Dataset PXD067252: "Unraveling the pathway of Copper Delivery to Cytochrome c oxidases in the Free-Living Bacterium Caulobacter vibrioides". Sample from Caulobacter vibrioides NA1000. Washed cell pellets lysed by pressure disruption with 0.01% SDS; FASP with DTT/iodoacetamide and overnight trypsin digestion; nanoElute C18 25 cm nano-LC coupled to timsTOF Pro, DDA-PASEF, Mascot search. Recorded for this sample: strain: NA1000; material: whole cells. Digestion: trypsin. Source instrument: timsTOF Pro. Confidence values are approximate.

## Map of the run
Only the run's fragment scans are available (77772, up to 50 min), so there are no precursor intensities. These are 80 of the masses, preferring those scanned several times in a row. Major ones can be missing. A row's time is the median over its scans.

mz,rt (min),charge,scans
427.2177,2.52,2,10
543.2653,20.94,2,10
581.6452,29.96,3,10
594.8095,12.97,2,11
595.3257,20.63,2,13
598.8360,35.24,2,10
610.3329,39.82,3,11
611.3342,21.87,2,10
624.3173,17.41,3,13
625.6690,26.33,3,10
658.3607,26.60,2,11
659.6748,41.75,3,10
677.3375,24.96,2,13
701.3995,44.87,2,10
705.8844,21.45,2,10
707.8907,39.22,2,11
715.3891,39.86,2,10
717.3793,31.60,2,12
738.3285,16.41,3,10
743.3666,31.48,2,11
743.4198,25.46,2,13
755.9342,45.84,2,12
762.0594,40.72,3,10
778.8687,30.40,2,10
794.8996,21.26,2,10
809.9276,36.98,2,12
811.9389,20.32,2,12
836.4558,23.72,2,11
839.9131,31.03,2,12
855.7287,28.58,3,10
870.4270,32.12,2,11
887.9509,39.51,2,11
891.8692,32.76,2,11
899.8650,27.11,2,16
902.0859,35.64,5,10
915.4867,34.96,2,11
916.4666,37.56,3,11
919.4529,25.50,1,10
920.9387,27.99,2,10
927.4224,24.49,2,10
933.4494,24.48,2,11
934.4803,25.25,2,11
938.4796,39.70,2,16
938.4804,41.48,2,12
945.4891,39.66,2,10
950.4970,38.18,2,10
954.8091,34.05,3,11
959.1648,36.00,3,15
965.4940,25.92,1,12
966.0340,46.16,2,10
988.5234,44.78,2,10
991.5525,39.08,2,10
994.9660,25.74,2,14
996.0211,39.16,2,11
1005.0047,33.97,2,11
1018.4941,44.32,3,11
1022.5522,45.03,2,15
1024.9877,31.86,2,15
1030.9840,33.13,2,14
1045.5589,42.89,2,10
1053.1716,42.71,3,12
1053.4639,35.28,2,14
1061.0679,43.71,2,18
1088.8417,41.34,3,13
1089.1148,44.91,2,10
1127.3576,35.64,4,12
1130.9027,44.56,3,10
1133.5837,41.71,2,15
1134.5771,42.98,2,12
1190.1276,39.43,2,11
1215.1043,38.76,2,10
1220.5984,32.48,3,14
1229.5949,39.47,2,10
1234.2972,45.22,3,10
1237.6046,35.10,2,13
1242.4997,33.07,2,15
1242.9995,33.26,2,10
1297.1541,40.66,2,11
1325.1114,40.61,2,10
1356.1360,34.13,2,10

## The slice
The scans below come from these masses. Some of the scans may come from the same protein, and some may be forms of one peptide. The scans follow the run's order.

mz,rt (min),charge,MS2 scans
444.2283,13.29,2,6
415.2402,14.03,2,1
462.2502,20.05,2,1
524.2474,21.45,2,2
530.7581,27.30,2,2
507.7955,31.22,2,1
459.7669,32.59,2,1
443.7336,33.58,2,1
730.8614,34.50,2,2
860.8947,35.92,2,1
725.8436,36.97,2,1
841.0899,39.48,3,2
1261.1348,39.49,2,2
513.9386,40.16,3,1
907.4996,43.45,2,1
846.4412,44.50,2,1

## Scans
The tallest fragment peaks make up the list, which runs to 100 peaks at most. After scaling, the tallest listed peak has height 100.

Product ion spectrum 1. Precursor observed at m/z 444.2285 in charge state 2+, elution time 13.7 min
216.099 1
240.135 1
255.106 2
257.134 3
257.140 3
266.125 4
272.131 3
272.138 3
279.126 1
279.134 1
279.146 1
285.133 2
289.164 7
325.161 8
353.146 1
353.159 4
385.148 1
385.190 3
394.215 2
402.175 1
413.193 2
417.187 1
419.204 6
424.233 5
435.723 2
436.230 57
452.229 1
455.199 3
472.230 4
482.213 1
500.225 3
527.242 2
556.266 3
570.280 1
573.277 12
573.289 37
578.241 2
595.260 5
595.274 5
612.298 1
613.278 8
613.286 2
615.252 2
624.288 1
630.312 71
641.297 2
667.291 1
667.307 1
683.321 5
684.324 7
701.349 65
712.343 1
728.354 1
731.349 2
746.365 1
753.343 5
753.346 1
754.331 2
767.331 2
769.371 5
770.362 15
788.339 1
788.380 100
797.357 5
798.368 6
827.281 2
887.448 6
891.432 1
Leading candidate: VSAGHFNR
P(correct): 0.99
Other candidates: nothing close
Source protein: Multicopper oxidase PcoA (CCNA_01015, A0A0H3C598)
Explained peaks: 216.099 [int(SAG)] | 240.135 [b3-H2O] | 257.140 [int(HF-CO)] | 266.125 [int(AGH)] | 272.138 [y2-NH3] | 285.133 [int(HF)] | 289.164 [y2] | 353.159 [int(SAGH)] | 413.193 [int(AGHF)] | 419.204 [y3-NH3] | 424.233 [a5] | 436.230 [y3] | 452.229 [b5] | 556.266 [y4-NH3] | 573.289 [y4] | 613.286 [y5-NH3] | 630.312 [y5] | 684.324 [y6-NH3] | 701.349 [y6] | 788.380 [y7] | 887.448 [prec]

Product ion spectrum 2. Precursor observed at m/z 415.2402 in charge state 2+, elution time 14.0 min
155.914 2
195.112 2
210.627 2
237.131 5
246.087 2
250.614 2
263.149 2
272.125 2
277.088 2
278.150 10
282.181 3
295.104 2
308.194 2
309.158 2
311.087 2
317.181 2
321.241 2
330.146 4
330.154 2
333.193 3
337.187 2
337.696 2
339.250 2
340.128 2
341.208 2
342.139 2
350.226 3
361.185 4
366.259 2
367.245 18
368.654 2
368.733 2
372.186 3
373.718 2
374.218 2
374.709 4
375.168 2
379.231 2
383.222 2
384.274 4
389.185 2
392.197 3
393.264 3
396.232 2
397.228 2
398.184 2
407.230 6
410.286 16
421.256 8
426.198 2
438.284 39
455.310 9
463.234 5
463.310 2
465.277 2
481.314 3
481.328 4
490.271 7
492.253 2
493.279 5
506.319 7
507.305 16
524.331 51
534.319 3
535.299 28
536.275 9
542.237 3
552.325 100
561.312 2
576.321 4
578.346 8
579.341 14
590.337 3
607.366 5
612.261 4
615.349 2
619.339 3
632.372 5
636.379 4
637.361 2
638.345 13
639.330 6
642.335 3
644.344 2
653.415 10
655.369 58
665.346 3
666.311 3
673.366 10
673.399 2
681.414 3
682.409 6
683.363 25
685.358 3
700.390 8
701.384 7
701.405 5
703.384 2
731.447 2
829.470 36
Leading candidate: RPLANMK
P(correct): 0.99
Other candidates: nothing close
Source protein: Multicopper oxidase PcoA (CCNA_01015, A0A0H3C598)
Explained peaks: 237.131 [b2-NH3] | 278.150 [y2] | 282.181 [int(PLA)] | 337.187 [y6++] | 339.250 [a3] | 350.226 [b3-NH3] | 367.245 [b3] | 375.168 [y3-NH3] | 392.197 [y3] | 410.286 [a4] | 421.256 [b4-NH3] | 438.284 [b4] | 463.234 [y4] | 524.331 [a5] | 534.319 [b5-H2O] | 535.299 [b5-NH3] | 552.325 [b5] | 576.321 [y5] | 655.369 [a6] | 665.346 [b6-H2O] | 673.366 [y6] | 683.363 [b6] | 829.470 [prec]

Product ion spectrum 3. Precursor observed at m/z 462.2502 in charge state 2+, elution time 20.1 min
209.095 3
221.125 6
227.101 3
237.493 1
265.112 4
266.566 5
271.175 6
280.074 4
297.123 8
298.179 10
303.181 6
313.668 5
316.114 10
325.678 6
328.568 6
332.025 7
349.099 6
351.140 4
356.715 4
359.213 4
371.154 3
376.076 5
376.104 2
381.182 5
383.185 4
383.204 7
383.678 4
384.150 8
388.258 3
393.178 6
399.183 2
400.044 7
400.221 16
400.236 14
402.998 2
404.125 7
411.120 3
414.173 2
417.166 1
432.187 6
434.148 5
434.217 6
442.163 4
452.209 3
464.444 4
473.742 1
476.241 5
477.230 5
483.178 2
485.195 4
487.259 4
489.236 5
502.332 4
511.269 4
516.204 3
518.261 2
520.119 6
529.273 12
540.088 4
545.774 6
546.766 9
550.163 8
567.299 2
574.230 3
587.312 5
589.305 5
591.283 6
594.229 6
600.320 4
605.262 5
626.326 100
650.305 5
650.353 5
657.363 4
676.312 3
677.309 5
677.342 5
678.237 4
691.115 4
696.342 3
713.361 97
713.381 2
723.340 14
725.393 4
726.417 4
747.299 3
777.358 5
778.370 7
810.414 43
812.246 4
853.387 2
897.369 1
Leading candidate: LPSPEPGAR
P(correct): 0.99
Other candidates: nothing close
Source protein: ATP-dependent DNA helicase (CCNA_00694, A0A0H3C6D8)
Explained peaks: 298.179 [b3] | 303.181 [y3] | 313.668 [y6++] | 383.204 [y4-NH3] | 400.236 [y4] | 511.269 [y5-H2O] | 529.273 [y5] | 626.326 [y6] | 696.342 [y7-NH3] | 713.361 [y7] | 810.414 [y8]

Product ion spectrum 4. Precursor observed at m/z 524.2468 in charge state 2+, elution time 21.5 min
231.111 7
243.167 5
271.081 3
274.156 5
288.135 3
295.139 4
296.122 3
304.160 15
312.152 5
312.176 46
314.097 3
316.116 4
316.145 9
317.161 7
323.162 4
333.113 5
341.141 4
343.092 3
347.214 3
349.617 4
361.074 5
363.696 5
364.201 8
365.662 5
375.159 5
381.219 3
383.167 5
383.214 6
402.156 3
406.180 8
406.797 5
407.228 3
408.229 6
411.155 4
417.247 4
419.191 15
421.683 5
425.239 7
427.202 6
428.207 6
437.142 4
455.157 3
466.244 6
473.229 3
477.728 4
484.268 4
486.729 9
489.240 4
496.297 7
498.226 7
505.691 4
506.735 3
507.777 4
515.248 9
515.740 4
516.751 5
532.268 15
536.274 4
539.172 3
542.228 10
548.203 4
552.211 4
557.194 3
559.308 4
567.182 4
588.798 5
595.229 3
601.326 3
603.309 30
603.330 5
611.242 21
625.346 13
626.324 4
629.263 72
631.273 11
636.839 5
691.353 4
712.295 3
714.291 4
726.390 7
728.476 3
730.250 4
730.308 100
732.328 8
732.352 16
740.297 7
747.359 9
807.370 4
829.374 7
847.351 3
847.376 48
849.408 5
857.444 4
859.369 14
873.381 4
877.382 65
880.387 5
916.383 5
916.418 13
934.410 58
Leading candidate: LSDEALDER
P(correct): 0.90
Other candidates: nothing close
Source protein: ATP-dependent DNA helicase (CCNA_00694, A0A0H3C6D8)
Explained peaks: 304.160 [y2] | 316.116 [int(DEA)] | 316.145 [b3] | 402.156 [y3-NH3] | 419.191 [y3] | 498.226 [b5-H2O] | 515.248 [prec-H2O++] | 515.740 [prec-NH3++] | 532.268 [y4] | 603.309 [y5] | 732.352 [y6] | 829.374 [y7-H2O] | 847.376 [y7] | 873.381 [b8] | 934.410 [y8]
Apparently also in the isolation window: GLFTSDDHR (2+), giving 312.176 [y2] | 427.202 [y3] | 542.228 [y4] | 629.263 [y5] | 730.308 [y6] | 877.382 [y7]

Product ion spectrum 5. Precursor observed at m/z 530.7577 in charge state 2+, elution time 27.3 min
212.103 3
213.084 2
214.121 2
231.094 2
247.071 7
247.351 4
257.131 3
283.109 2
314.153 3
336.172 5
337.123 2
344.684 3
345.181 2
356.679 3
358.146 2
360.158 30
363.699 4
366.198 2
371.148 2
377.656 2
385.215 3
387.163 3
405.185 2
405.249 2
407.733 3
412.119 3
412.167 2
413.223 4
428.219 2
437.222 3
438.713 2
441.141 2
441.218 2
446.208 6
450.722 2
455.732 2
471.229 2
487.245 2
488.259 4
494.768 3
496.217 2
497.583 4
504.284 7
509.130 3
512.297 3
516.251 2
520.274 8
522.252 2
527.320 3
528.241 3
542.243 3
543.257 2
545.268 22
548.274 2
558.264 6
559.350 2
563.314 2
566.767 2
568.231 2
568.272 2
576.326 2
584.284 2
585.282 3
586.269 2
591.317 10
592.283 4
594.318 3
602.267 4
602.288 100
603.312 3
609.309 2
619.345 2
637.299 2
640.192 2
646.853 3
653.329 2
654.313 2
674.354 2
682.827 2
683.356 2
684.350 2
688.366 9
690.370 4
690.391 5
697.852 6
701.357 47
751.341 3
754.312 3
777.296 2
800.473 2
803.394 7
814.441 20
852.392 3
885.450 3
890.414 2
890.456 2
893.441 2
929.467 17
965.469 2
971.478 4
Leading candidate: MDLVGPTGDR
P(correct): 0.99
Other candidates: nothing close
Source protein: Single-stranded-DNA-specific exonuclease RecJ (recJ, A0A0H3C6L4)
Explained peaks: 247.071 [b2] | 360.158 [b3] | 441.218 [b4-H2O] | 516.251 [b5] | 528.241 [y5-NH3] | 545.268 [y5] | 602.288 [y6] | 701.357 [y7] | 814.441 [y8] | 929.467 [y9]
Apparently also in the isolation window: VPPLPDAPDPSDKNK (3+), giving 619.345 [b6] | 688.366 [y6] | 803.394 [y7] | 971.478 [y9]

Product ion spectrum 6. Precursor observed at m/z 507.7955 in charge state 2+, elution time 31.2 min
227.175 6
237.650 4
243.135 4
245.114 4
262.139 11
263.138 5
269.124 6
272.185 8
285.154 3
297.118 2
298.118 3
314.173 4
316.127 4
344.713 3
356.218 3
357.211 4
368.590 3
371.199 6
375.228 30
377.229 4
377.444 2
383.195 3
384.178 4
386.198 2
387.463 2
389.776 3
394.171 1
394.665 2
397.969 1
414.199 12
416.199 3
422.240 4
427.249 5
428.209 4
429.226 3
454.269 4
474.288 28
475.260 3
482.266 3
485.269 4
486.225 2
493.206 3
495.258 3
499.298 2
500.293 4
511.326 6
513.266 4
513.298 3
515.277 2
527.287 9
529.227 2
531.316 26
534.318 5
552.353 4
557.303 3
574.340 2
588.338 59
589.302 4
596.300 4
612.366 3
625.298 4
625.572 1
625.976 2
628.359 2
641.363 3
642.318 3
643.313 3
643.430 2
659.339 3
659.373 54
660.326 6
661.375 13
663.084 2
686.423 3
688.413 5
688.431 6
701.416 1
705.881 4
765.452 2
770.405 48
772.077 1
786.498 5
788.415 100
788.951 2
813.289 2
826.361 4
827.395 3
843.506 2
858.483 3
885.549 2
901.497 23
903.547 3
Leading candidate: LLEAGGVLDK
P(correct): 0.99
Other candidates: nothing close
Source protein: ATP-dependent DNA helicase (CCNA_00694, A0A0H3C6D8)
Explained peaks: 227.175 [b2] | 243.135 [int(LE)] | 245.114 [y2-NH3] | 262.139 [y2] | 285.154 [int(AGGV)] | 314.173 [int(LEA)] | 356.218 [b3] | 357.211 [y3-H2O] | 375.228 [y3] | 386.198 [y8-NH3++] | 427.249 [b4] | 474.288 [y4] | 513.298 [y5-H2O] | 531.316 [y5] | 588.338 [y6] | 641.363 [y7-H2O] | 659.373 [y7] | 770.405 [y8-H2O] | 788.415 [y8] | 901.497 [y9]

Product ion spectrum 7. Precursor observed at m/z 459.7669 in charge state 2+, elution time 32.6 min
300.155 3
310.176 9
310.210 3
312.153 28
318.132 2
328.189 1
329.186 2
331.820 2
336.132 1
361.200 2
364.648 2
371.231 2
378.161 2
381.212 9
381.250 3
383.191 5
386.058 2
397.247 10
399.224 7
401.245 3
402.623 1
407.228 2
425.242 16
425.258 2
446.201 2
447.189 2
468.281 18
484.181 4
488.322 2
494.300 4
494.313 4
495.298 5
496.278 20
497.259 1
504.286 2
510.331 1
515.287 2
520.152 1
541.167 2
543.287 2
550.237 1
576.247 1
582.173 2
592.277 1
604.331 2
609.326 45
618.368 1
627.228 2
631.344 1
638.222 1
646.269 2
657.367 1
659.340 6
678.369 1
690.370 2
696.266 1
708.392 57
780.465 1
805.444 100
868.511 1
Leading candidate: LADVPLYK
P(correct): 0.95
Other candidates: nothing close
Source protein: Bacterial apoptosis endonuclease BapE (bapE, A0A0H3C4B0)
Explained peaks: 300.155 [b3] | 310.176 [y2] | 310.210 [int(VPL)] | 312.153 [int(DVP)] | 371.231 [a4] | 381.212 [b4-H2O] | 383.191 [int(ADVP)] | 399.224 [b4] | 425.242 [int(DVPL)] | 468.281 [a5] | 496.278 [b5] | 805.444 [y7]

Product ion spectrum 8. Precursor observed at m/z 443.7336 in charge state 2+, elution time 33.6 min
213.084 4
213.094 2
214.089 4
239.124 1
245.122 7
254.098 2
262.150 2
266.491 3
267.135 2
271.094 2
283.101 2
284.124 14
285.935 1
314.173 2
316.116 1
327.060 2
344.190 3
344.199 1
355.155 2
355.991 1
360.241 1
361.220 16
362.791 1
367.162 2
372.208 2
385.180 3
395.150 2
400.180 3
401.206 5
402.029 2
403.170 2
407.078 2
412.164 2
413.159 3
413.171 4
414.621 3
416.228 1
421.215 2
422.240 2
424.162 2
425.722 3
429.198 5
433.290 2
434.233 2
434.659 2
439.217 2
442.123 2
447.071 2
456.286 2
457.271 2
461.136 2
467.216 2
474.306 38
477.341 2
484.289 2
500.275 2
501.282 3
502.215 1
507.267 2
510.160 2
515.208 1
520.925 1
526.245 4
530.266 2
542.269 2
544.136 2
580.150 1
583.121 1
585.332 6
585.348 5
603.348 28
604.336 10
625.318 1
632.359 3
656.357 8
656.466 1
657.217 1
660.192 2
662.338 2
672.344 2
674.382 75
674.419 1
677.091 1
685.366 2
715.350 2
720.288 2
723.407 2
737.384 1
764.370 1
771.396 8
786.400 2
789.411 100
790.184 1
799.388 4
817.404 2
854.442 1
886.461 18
Leading candidate: PDAEIVSR
P(correct): 0.99
Other candidates: nothing close
Source protein: ATP-dependent DNA helicase (CCNA_00694, A0A0H3C6D8)
Explained peaks: 213.084 [b2] | 245.122 [y2-NH3] | 262.150 [y2] | 284.124 [b3] | 314.173 [int(AEI)] | 316.116 [int(DAE)] | 344.190 [y3-NH3] | 361.220 [y3] | 395.150 [b4-H2O] | 413.171 [b4] | 429.198 [int(DAEI)] | 456.286 [y4-H2O] | 457.271 [y4-NH3] | 474.306 [y4] | 526.245 [b5] | 585.332 [y5-H2O] | 603.348 [y5] | 625.318 [b6] | 674.382 [y6] | 771.396 [y7-H2O] | 789.411 [y7] | 886.461 [prec]

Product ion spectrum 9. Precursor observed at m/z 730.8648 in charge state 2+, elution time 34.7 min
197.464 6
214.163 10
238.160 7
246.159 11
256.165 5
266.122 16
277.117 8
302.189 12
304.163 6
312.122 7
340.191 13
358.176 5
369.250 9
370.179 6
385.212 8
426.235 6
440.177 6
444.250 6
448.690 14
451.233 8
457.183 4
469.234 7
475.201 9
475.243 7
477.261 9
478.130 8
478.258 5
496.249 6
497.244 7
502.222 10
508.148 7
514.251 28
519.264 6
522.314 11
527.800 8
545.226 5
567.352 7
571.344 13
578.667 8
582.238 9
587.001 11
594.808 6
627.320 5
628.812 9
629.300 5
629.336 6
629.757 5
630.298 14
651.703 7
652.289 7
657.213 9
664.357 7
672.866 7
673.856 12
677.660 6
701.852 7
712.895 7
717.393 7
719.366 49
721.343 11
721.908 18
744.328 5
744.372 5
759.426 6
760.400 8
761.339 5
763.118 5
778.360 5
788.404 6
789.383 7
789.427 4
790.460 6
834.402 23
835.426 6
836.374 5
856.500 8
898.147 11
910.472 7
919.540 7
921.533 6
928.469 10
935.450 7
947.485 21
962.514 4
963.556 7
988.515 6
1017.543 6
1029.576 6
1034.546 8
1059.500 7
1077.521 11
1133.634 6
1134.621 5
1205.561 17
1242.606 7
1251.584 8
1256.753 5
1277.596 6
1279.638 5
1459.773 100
Leading candidate: ALAEELDSLNTER
P(correct): 0.99
Other candidates: nothing close
Source protein: Single-stranded-DNA-specific exonuclease RecJ (recJ, A0A0H3C6L4)
Explained peaks: 256.165 [b3] | 304.163 [y2] | 385.212 [b4] | 496.249 [b5-H2O] | 502.222 [y4-NH3] | 514.251 [b5] | 630.298 [y11-NH3++] | 719.366 [y6] | 834.402 [y7] | 947.485 [y8] | 1059.500 [y9-NH3] | 1205.561 [y10]

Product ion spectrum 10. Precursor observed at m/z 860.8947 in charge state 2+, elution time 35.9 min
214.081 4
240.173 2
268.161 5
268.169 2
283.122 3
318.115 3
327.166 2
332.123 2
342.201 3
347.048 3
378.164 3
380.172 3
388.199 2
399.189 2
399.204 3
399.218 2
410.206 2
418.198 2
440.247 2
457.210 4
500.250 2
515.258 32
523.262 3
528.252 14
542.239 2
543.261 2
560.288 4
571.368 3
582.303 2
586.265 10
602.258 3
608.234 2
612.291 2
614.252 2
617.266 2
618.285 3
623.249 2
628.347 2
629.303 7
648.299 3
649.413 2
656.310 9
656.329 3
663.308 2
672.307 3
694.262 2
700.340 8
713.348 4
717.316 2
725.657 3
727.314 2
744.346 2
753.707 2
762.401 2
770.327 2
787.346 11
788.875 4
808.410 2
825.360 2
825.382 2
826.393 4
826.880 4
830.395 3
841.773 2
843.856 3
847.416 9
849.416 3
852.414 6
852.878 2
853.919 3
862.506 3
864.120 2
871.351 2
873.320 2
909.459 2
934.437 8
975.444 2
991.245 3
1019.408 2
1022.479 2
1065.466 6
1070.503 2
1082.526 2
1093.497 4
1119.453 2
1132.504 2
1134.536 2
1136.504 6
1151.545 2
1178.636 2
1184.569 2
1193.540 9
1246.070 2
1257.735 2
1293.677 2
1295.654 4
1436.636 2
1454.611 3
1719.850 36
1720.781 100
Leading candidate: APVMEGAMSFANPQDR
P(correct): 0.99
Other candidates: nothing close
Source protein: Carboxymethylenebutenolidase (CCNA_02443, A0A0H3C9S8)
Explained peaks: 240.173 [a3] | 268.169 [b3] | 318.115 [int(MEG)] | 399.204 [b4] | 418.198 [y3] | 457.210 [int(PVME)] | 515.258 [y4] | 528.252 [b5] | 629.303 [y5] | 656.310 [b7] | 700.340 [y6] | 727.314 [y13++] | 787.346 [b8] | 825.382 [y15++] | 830.395 [y7-NH3] | 847.416 [y7] | 934.437 [y8] | 1065.466 [y9] | 1136.504 [y10] | 1193.540 [y11] | 1720.781 [prec]

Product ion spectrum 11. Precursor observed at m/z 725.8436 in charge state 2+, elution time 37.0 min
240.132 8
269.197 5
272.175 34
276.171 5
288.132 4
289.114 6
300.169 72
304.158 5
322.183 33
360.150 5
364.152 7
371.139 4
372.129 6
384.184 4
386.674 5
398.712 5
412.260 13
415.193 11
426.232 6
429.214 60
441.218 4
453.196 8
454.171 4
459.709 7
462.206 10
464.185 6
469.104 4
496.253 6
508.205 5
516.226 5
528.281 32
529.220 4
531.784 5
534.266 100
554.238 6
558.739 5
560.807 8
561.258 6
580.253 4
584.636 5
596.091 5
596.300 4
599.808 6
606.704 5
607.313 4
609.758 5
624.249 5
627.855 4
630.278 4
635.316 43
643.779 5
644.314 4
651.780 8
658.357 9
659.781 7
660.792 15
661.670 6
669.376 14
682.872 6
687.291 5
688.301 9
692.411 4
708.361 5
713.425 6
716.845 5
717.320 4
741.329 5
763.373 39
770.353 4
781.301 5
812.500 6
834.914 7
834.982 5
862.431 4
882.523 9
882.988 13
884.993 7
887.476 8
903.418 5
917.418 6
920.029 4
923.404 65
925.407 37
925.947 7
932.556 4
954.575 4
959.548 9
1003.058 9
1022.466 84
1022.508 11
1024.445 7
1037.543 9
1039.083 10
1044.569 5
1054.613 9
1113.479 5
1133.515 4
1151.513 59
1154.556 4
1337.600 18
Leading candidate: LWEVC[Carbamidomethyl]QTPDFR
P(correct): 0.99
Other candidates: nothing close
Source protein: ATP-dependent DNA helicase (CCNA_00694, A0A0H3C6D8)
Explained peaks: 272.175 [a2] | 300.169 [b2] | 322.183 [y2] | 429.214 [b3] | 453.196 [y7-H2O++] | 462.206 [y7++] | 528.281 [b4] | 534.266 [y4] | 635.316 [y5] | 660.792 [y10-NH3++] | 716.845 [prec-H2O++] | 717.320 [prec-NH3++] | 763.373 [y6] | 917.418 [b7] | 923.404 [y7] | 1022.466 [y8] | 1133.515 [y9-H2O] | 1151.513 [y9] | 1337.600 [y10]

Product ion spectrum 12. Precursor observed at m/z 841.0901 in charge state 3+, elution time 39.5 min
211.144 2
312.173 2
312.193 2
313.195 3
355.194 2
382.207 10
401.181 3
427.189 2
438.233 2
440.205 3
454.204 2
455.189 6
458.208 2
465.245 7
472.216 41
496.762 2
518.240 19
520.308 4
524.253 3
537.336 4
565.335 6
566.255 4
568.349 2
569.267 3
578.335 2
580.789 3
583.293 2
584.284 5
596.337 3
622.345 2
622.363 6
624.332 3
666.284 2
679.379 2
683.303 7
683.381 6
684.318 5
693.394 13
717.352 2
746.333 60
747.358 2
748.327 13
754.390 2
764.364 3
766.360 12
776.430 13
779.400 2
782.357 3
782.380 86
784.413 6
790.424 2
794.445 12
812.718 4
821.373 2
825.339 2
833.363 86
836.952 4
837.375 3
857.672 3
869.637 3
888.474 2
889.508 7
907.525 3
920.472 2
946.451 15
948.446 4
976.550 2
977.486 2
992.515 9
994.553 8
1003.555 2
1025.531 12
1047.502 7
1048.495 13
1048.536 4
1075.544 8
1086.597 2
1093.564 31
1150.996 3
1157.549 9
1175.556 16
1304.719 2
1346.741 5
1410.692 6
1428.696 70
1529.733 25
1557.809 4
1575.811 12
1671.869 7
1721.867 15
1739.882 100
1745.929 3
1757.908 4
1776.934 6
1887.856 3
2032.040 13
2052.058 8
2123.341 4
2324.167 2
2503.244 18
Leading candidate: AQSNAPNVPLTPGVQTISPMPMDR
P(correct): 0.99
Other candidates: nothing close
Source protein: Multicopper oxidase PcoA (CCNA_01015, A0A0H3C598)
Explained peaks: 211.144 [int(PL)] | 312.193 [int(PLT)] | 382.207 [int(APNV)] | 401.181 [b4] | 454.204 [b5-H2O] | 455.189 [b5-NH3] | 472.216 [b5] | 518.240 [y4] | 524.253 [y9++] | 565.335 [int(PLTPGV)] | 569.267 [b6] | 596.337 [int(PGVQTI)] | 666.284 [b7-NH3] | 683.303 [b7] | 746.333 [y6] | 754.390 [a8] | 764.364 [b8-H2O] | 782.380 [b8] | 833.363 [y7] | 946.451 [y8] | 992.515 [b10] | 1025.531 [y19++] | 1047.502 [y9] | 1075.544 [b11-H2O] | 1093.564 [b11] | 1157.549 [y10-H2O] | 1175.556 [y10] | 1410.692 [y13-H2O] | 1428.696 [y13] | 1529.733 [y14] | 1557.809 [b16-H2O] | 1575.811 [b16] | 1671.869 [b17-NH3] | 1721.867 [y16-H2O] | 1739.882 [y16] | 1757.908 [b18-H2O] | 2032.040 [y19-H2O]

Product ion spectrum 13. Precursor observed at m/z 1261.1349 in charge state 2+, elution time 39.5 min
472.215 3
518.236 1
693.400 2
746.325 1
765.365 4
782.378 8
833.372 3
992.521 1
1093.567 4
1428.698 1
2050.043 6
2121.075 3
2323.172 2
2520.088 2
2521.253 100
Same neutral mass as scan 12, at another charge and at about the same time. The peaks in common include scan 12's b5, b8, b10, b11, y4, y6, y7 and y13.
Leading candidate: AQSNAPNVPLTPGVQTISPMPMDR
P(correct): 0.90
Other candidates: nothing close
Source protein: Multicopper oxidase PcoA (CCNA_01015, A0A0H3C598)
Explained peaks: 472.215 [b5] | 518.236 [y4] | 746.325 [y6] | 765.365 [y14++] | 782.378 [b8] | 833.372 [y7] | 992.521 [b10] | 1093.567 [b11] | 1428.698 [y13] | 2050.043 [y19] | 2121.075 [y20] | 2521.253 [prec]

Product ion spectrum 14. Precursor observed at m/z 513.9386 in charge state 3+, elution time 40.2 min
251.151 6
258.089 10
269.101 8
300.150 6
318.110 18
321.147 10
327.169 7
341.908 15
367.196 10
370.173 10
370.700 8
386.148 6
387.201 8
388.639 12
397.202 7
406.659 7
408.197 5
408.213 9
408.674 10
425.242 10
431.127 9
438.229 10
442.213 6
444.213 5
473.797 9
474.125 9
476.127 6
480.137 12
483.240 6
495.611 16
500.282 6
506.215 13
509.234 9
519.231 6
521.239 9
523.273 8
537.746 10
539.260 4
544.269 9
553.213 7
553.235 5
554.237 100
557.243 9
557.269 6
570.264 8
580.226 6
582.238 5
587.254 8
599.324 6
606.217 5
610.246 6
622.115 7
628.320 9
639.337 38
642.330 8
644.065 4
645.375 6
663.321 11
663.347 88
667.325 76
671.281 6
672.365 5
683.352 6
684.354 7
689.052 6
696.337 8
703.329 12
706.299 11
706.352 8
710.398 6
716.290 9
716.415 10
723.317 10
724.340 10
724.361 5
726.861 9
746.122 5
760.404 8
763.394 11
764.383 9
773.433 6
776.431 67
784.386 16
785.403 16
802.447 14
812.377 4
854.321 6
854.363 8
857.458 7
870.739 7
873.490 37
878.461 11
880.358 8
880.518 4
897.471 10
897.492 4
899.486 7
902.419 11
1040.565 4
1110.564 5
Leading candidate: HMGVELPIYIPDR
P(correct): 0.99
Other candidates: nothing close
Source protein: Single-stranded-DNA-specific exonuclease RecJ (recJ, A0A0H3C6L4)
Explained peaks: 370.173 [y3-NH3] | 387.201 [y3] | 500.282 [y4] | 554.237 [b5] | 599.324 [y10-NH3++] | 663.347 [y5] | 667.325 [b6] | 683.352 [b12++] | 764.383 [b7] | 776.431 [y6] | 873.490 [y7]

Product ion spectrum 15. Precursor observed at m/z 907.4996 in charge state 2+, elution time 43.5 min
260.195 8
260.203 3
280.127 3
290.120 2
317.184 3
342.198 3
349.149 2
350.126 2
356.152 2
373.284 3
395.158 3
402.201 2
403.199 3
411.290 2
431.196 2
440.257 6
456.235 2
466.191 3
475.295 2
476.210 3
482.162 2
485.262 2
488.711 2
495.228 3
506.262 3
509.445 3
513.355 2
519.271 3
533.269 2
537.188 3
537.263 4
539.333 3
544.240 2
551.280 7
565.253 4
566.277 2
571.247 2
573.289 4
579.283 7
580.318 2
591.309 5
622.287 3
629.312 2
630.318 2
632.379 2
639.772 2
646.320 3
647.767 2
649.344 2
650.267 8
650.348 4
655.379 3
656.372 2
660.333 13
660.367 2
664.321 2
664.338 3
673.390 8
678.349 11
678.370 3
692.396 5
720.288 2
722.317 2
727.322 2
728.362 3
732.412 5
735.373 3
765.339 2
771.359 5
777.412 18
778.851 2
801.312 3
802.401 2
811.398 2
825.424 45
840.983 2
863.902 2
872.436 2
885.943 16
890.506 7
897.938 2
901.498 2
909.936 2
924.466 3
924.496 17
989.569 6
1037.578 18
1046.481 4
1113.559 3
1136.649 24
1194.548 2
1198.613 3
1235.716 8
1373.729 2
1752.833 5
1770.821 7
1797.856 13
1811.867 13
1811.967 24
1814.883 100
Leading candidate: LASSGYVVLVPNLYYR
P(correct): 0.90
Other candidates: nothing close
Source protein: Carboxymethylenebutenolidase (CCNA_02443, A0A0H3C9S8)
Explained peaks: 395.158 [int(SSGY)] | 475.295 [int(YVVL)] | 551.280 [a6] | 579.283 [b6] | 650.348 [a7] | 660.333 [b7-H2O] | 678.349 [b7] | 728.362 [y5] | 777.412 [b8] | 825.424 [y6] | 890.506 [b9] | 924.496 [y7] | 989.569 [b10] | 1037.578 [y8] | 1136.649 [y9] | 1235.716 [y10]

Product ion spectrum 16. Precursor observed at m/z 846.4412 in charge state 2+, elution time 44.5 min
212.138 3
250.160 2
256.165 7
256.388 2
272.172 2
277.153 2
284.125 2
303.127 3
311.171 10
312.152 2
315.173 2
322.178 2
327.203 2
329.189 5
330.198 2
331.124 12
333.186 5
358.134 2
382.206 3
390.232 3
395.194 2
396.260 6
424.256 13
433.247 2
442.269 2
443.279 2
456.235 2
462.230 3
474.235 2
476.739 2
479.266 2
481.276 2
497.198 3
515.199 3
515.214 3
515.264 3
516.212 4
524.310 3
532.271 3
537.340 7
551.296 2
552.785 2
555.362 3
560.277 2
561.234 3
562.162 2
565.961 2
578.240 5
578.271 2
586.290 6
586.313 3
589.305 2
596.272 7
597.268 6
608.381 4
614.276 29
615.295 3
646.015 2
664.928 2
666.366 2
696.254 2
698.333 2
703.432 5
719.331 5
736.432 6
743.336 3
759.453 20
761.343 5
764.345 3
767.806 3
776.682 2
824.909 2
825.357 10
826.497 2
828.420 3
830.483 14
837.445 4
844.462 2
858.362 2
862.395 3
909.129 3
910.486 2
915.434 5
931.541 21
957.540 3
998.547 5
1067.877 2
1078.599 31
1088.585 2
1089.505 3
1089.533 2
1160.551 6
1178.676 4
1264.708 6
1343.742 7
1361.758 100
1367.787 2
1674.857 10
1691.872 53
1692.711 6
Leading candidate: GSGEPSVFTAGFILGPR
P(correct): 0.99
Other candidates: nothing close
Source protein: Single-stranded-DNA-specific exonuclease RecJ (recJ, A0A0H3C6L4)
Explained peaks: 272.172 [y2] | 284.125 [int(GEP)] | 303.127 [a4] | 329.189 [y3] | 331.124 [b4] | 442.269 [y4] | 497.198 [b6-H2O] | 515.214 [b6] | 555.362 [y5] | 596.272 [b7-H2O] | 614.276 [b7] | 743.336 [b8-H2O] | 759.453 [y7] | 761.343 [b8] | 830.483 [y8] | 837.445 [prec-H2O++] | 862.395 [b9] | 915.434 [b10-H2O] | 931.541 [y9] | 1078.599 [y10] | 1264.708 [y12] | 1343.742 [y13-H2O] | 1361.758 [y13] | 1691.872 [prec]

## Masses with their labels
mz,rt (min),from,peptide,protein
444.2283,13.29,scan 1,VSAGHFNR,Multicopper oxidase PcoA (A0A0H3C598)
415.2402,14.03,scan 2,RPLANMK,Multicopper oxidase PcoA (A0A0H3C598)
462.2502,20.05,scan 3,LPSPEPGAR,ATP-dependent DNA helicase (A0A0H3C6D8)
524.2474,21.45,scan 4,LSDEALDER,ATP-dependent DNA helicase (A0A0H3C6D8)
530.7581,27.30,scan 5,MDLVGPTGDR,recJ
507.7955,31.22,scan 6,LLEAGGVLDK,ATP-dependent DNA helicase (A0A0H3C6D8)
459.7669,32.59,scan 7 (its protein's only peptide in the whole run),LADVPLYK,bapE (rests on one peptide)
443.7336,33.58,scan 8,PDAEIVSR,ATP-dependent DNA helicase (A0A0H3C6D8)
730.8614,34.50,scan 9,ALAEELDSLNTER,recJ
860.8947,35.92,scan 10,APVMEGAMSFANPQDR,Carboxymethylenebutenolidase (A0A0H3C9S8)
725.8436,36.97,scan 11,LWEVC[Carbamidomethyl]QTPDFR,ATP-dependent DNA helicase (A0A0H3C6D8)
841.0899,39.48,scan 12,AQSNAPNVPLTPGVQTISPMPMDR,Multicopper oxidase PcoA (A0A0H3C598)
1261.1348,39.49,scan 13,AQSNAPNVPLTPGVQTISPMPMDR,Multicopper oxidase PcoA (A0A0H3C598)
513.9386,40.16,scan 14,HMGVELPIYIPDR,recJ
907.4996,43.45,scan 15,LASSGYVVLVPNLYYR,Carboxymethylenebutenolidase (A0A0H3C9S8)
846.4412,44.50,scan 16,GSGEPSVFTAGFILGPR,recJ

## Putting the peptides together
- Scans 1, 2, 12 and 13: 3 peptides of Multicopper oxidase PcoA (CCNA_01015, A0A0H3C598). These scans cover residues 191-198, 354-360 and 382-405 of its 561 residues.
- Scans 3, 4, 6, 8 and 11: 5 peptides of ATP-dependent DNA helicase (CCNA_00694, A0A0H3C6D8). These scans cover residues 144-151, 335-343, 368-378, 644-653 and 715-723 of its 855 residues.
- Scans 5, 9, 14 and 16: 4 peptides of Single-stranded-DNA-specific exonuclease RecJ (recJ, A0A0H3C6L4). These scans cover residues 124-136, 297-313, 340-352 and 540-549 of its 606 residues.
- Scans 10 and 15: 2 peptides of Carboxymethylenebutenolidase (CCNA_02443, A0A0H3C9S8). These scans cover residues 91-106 and 110-125 of its 286 residues.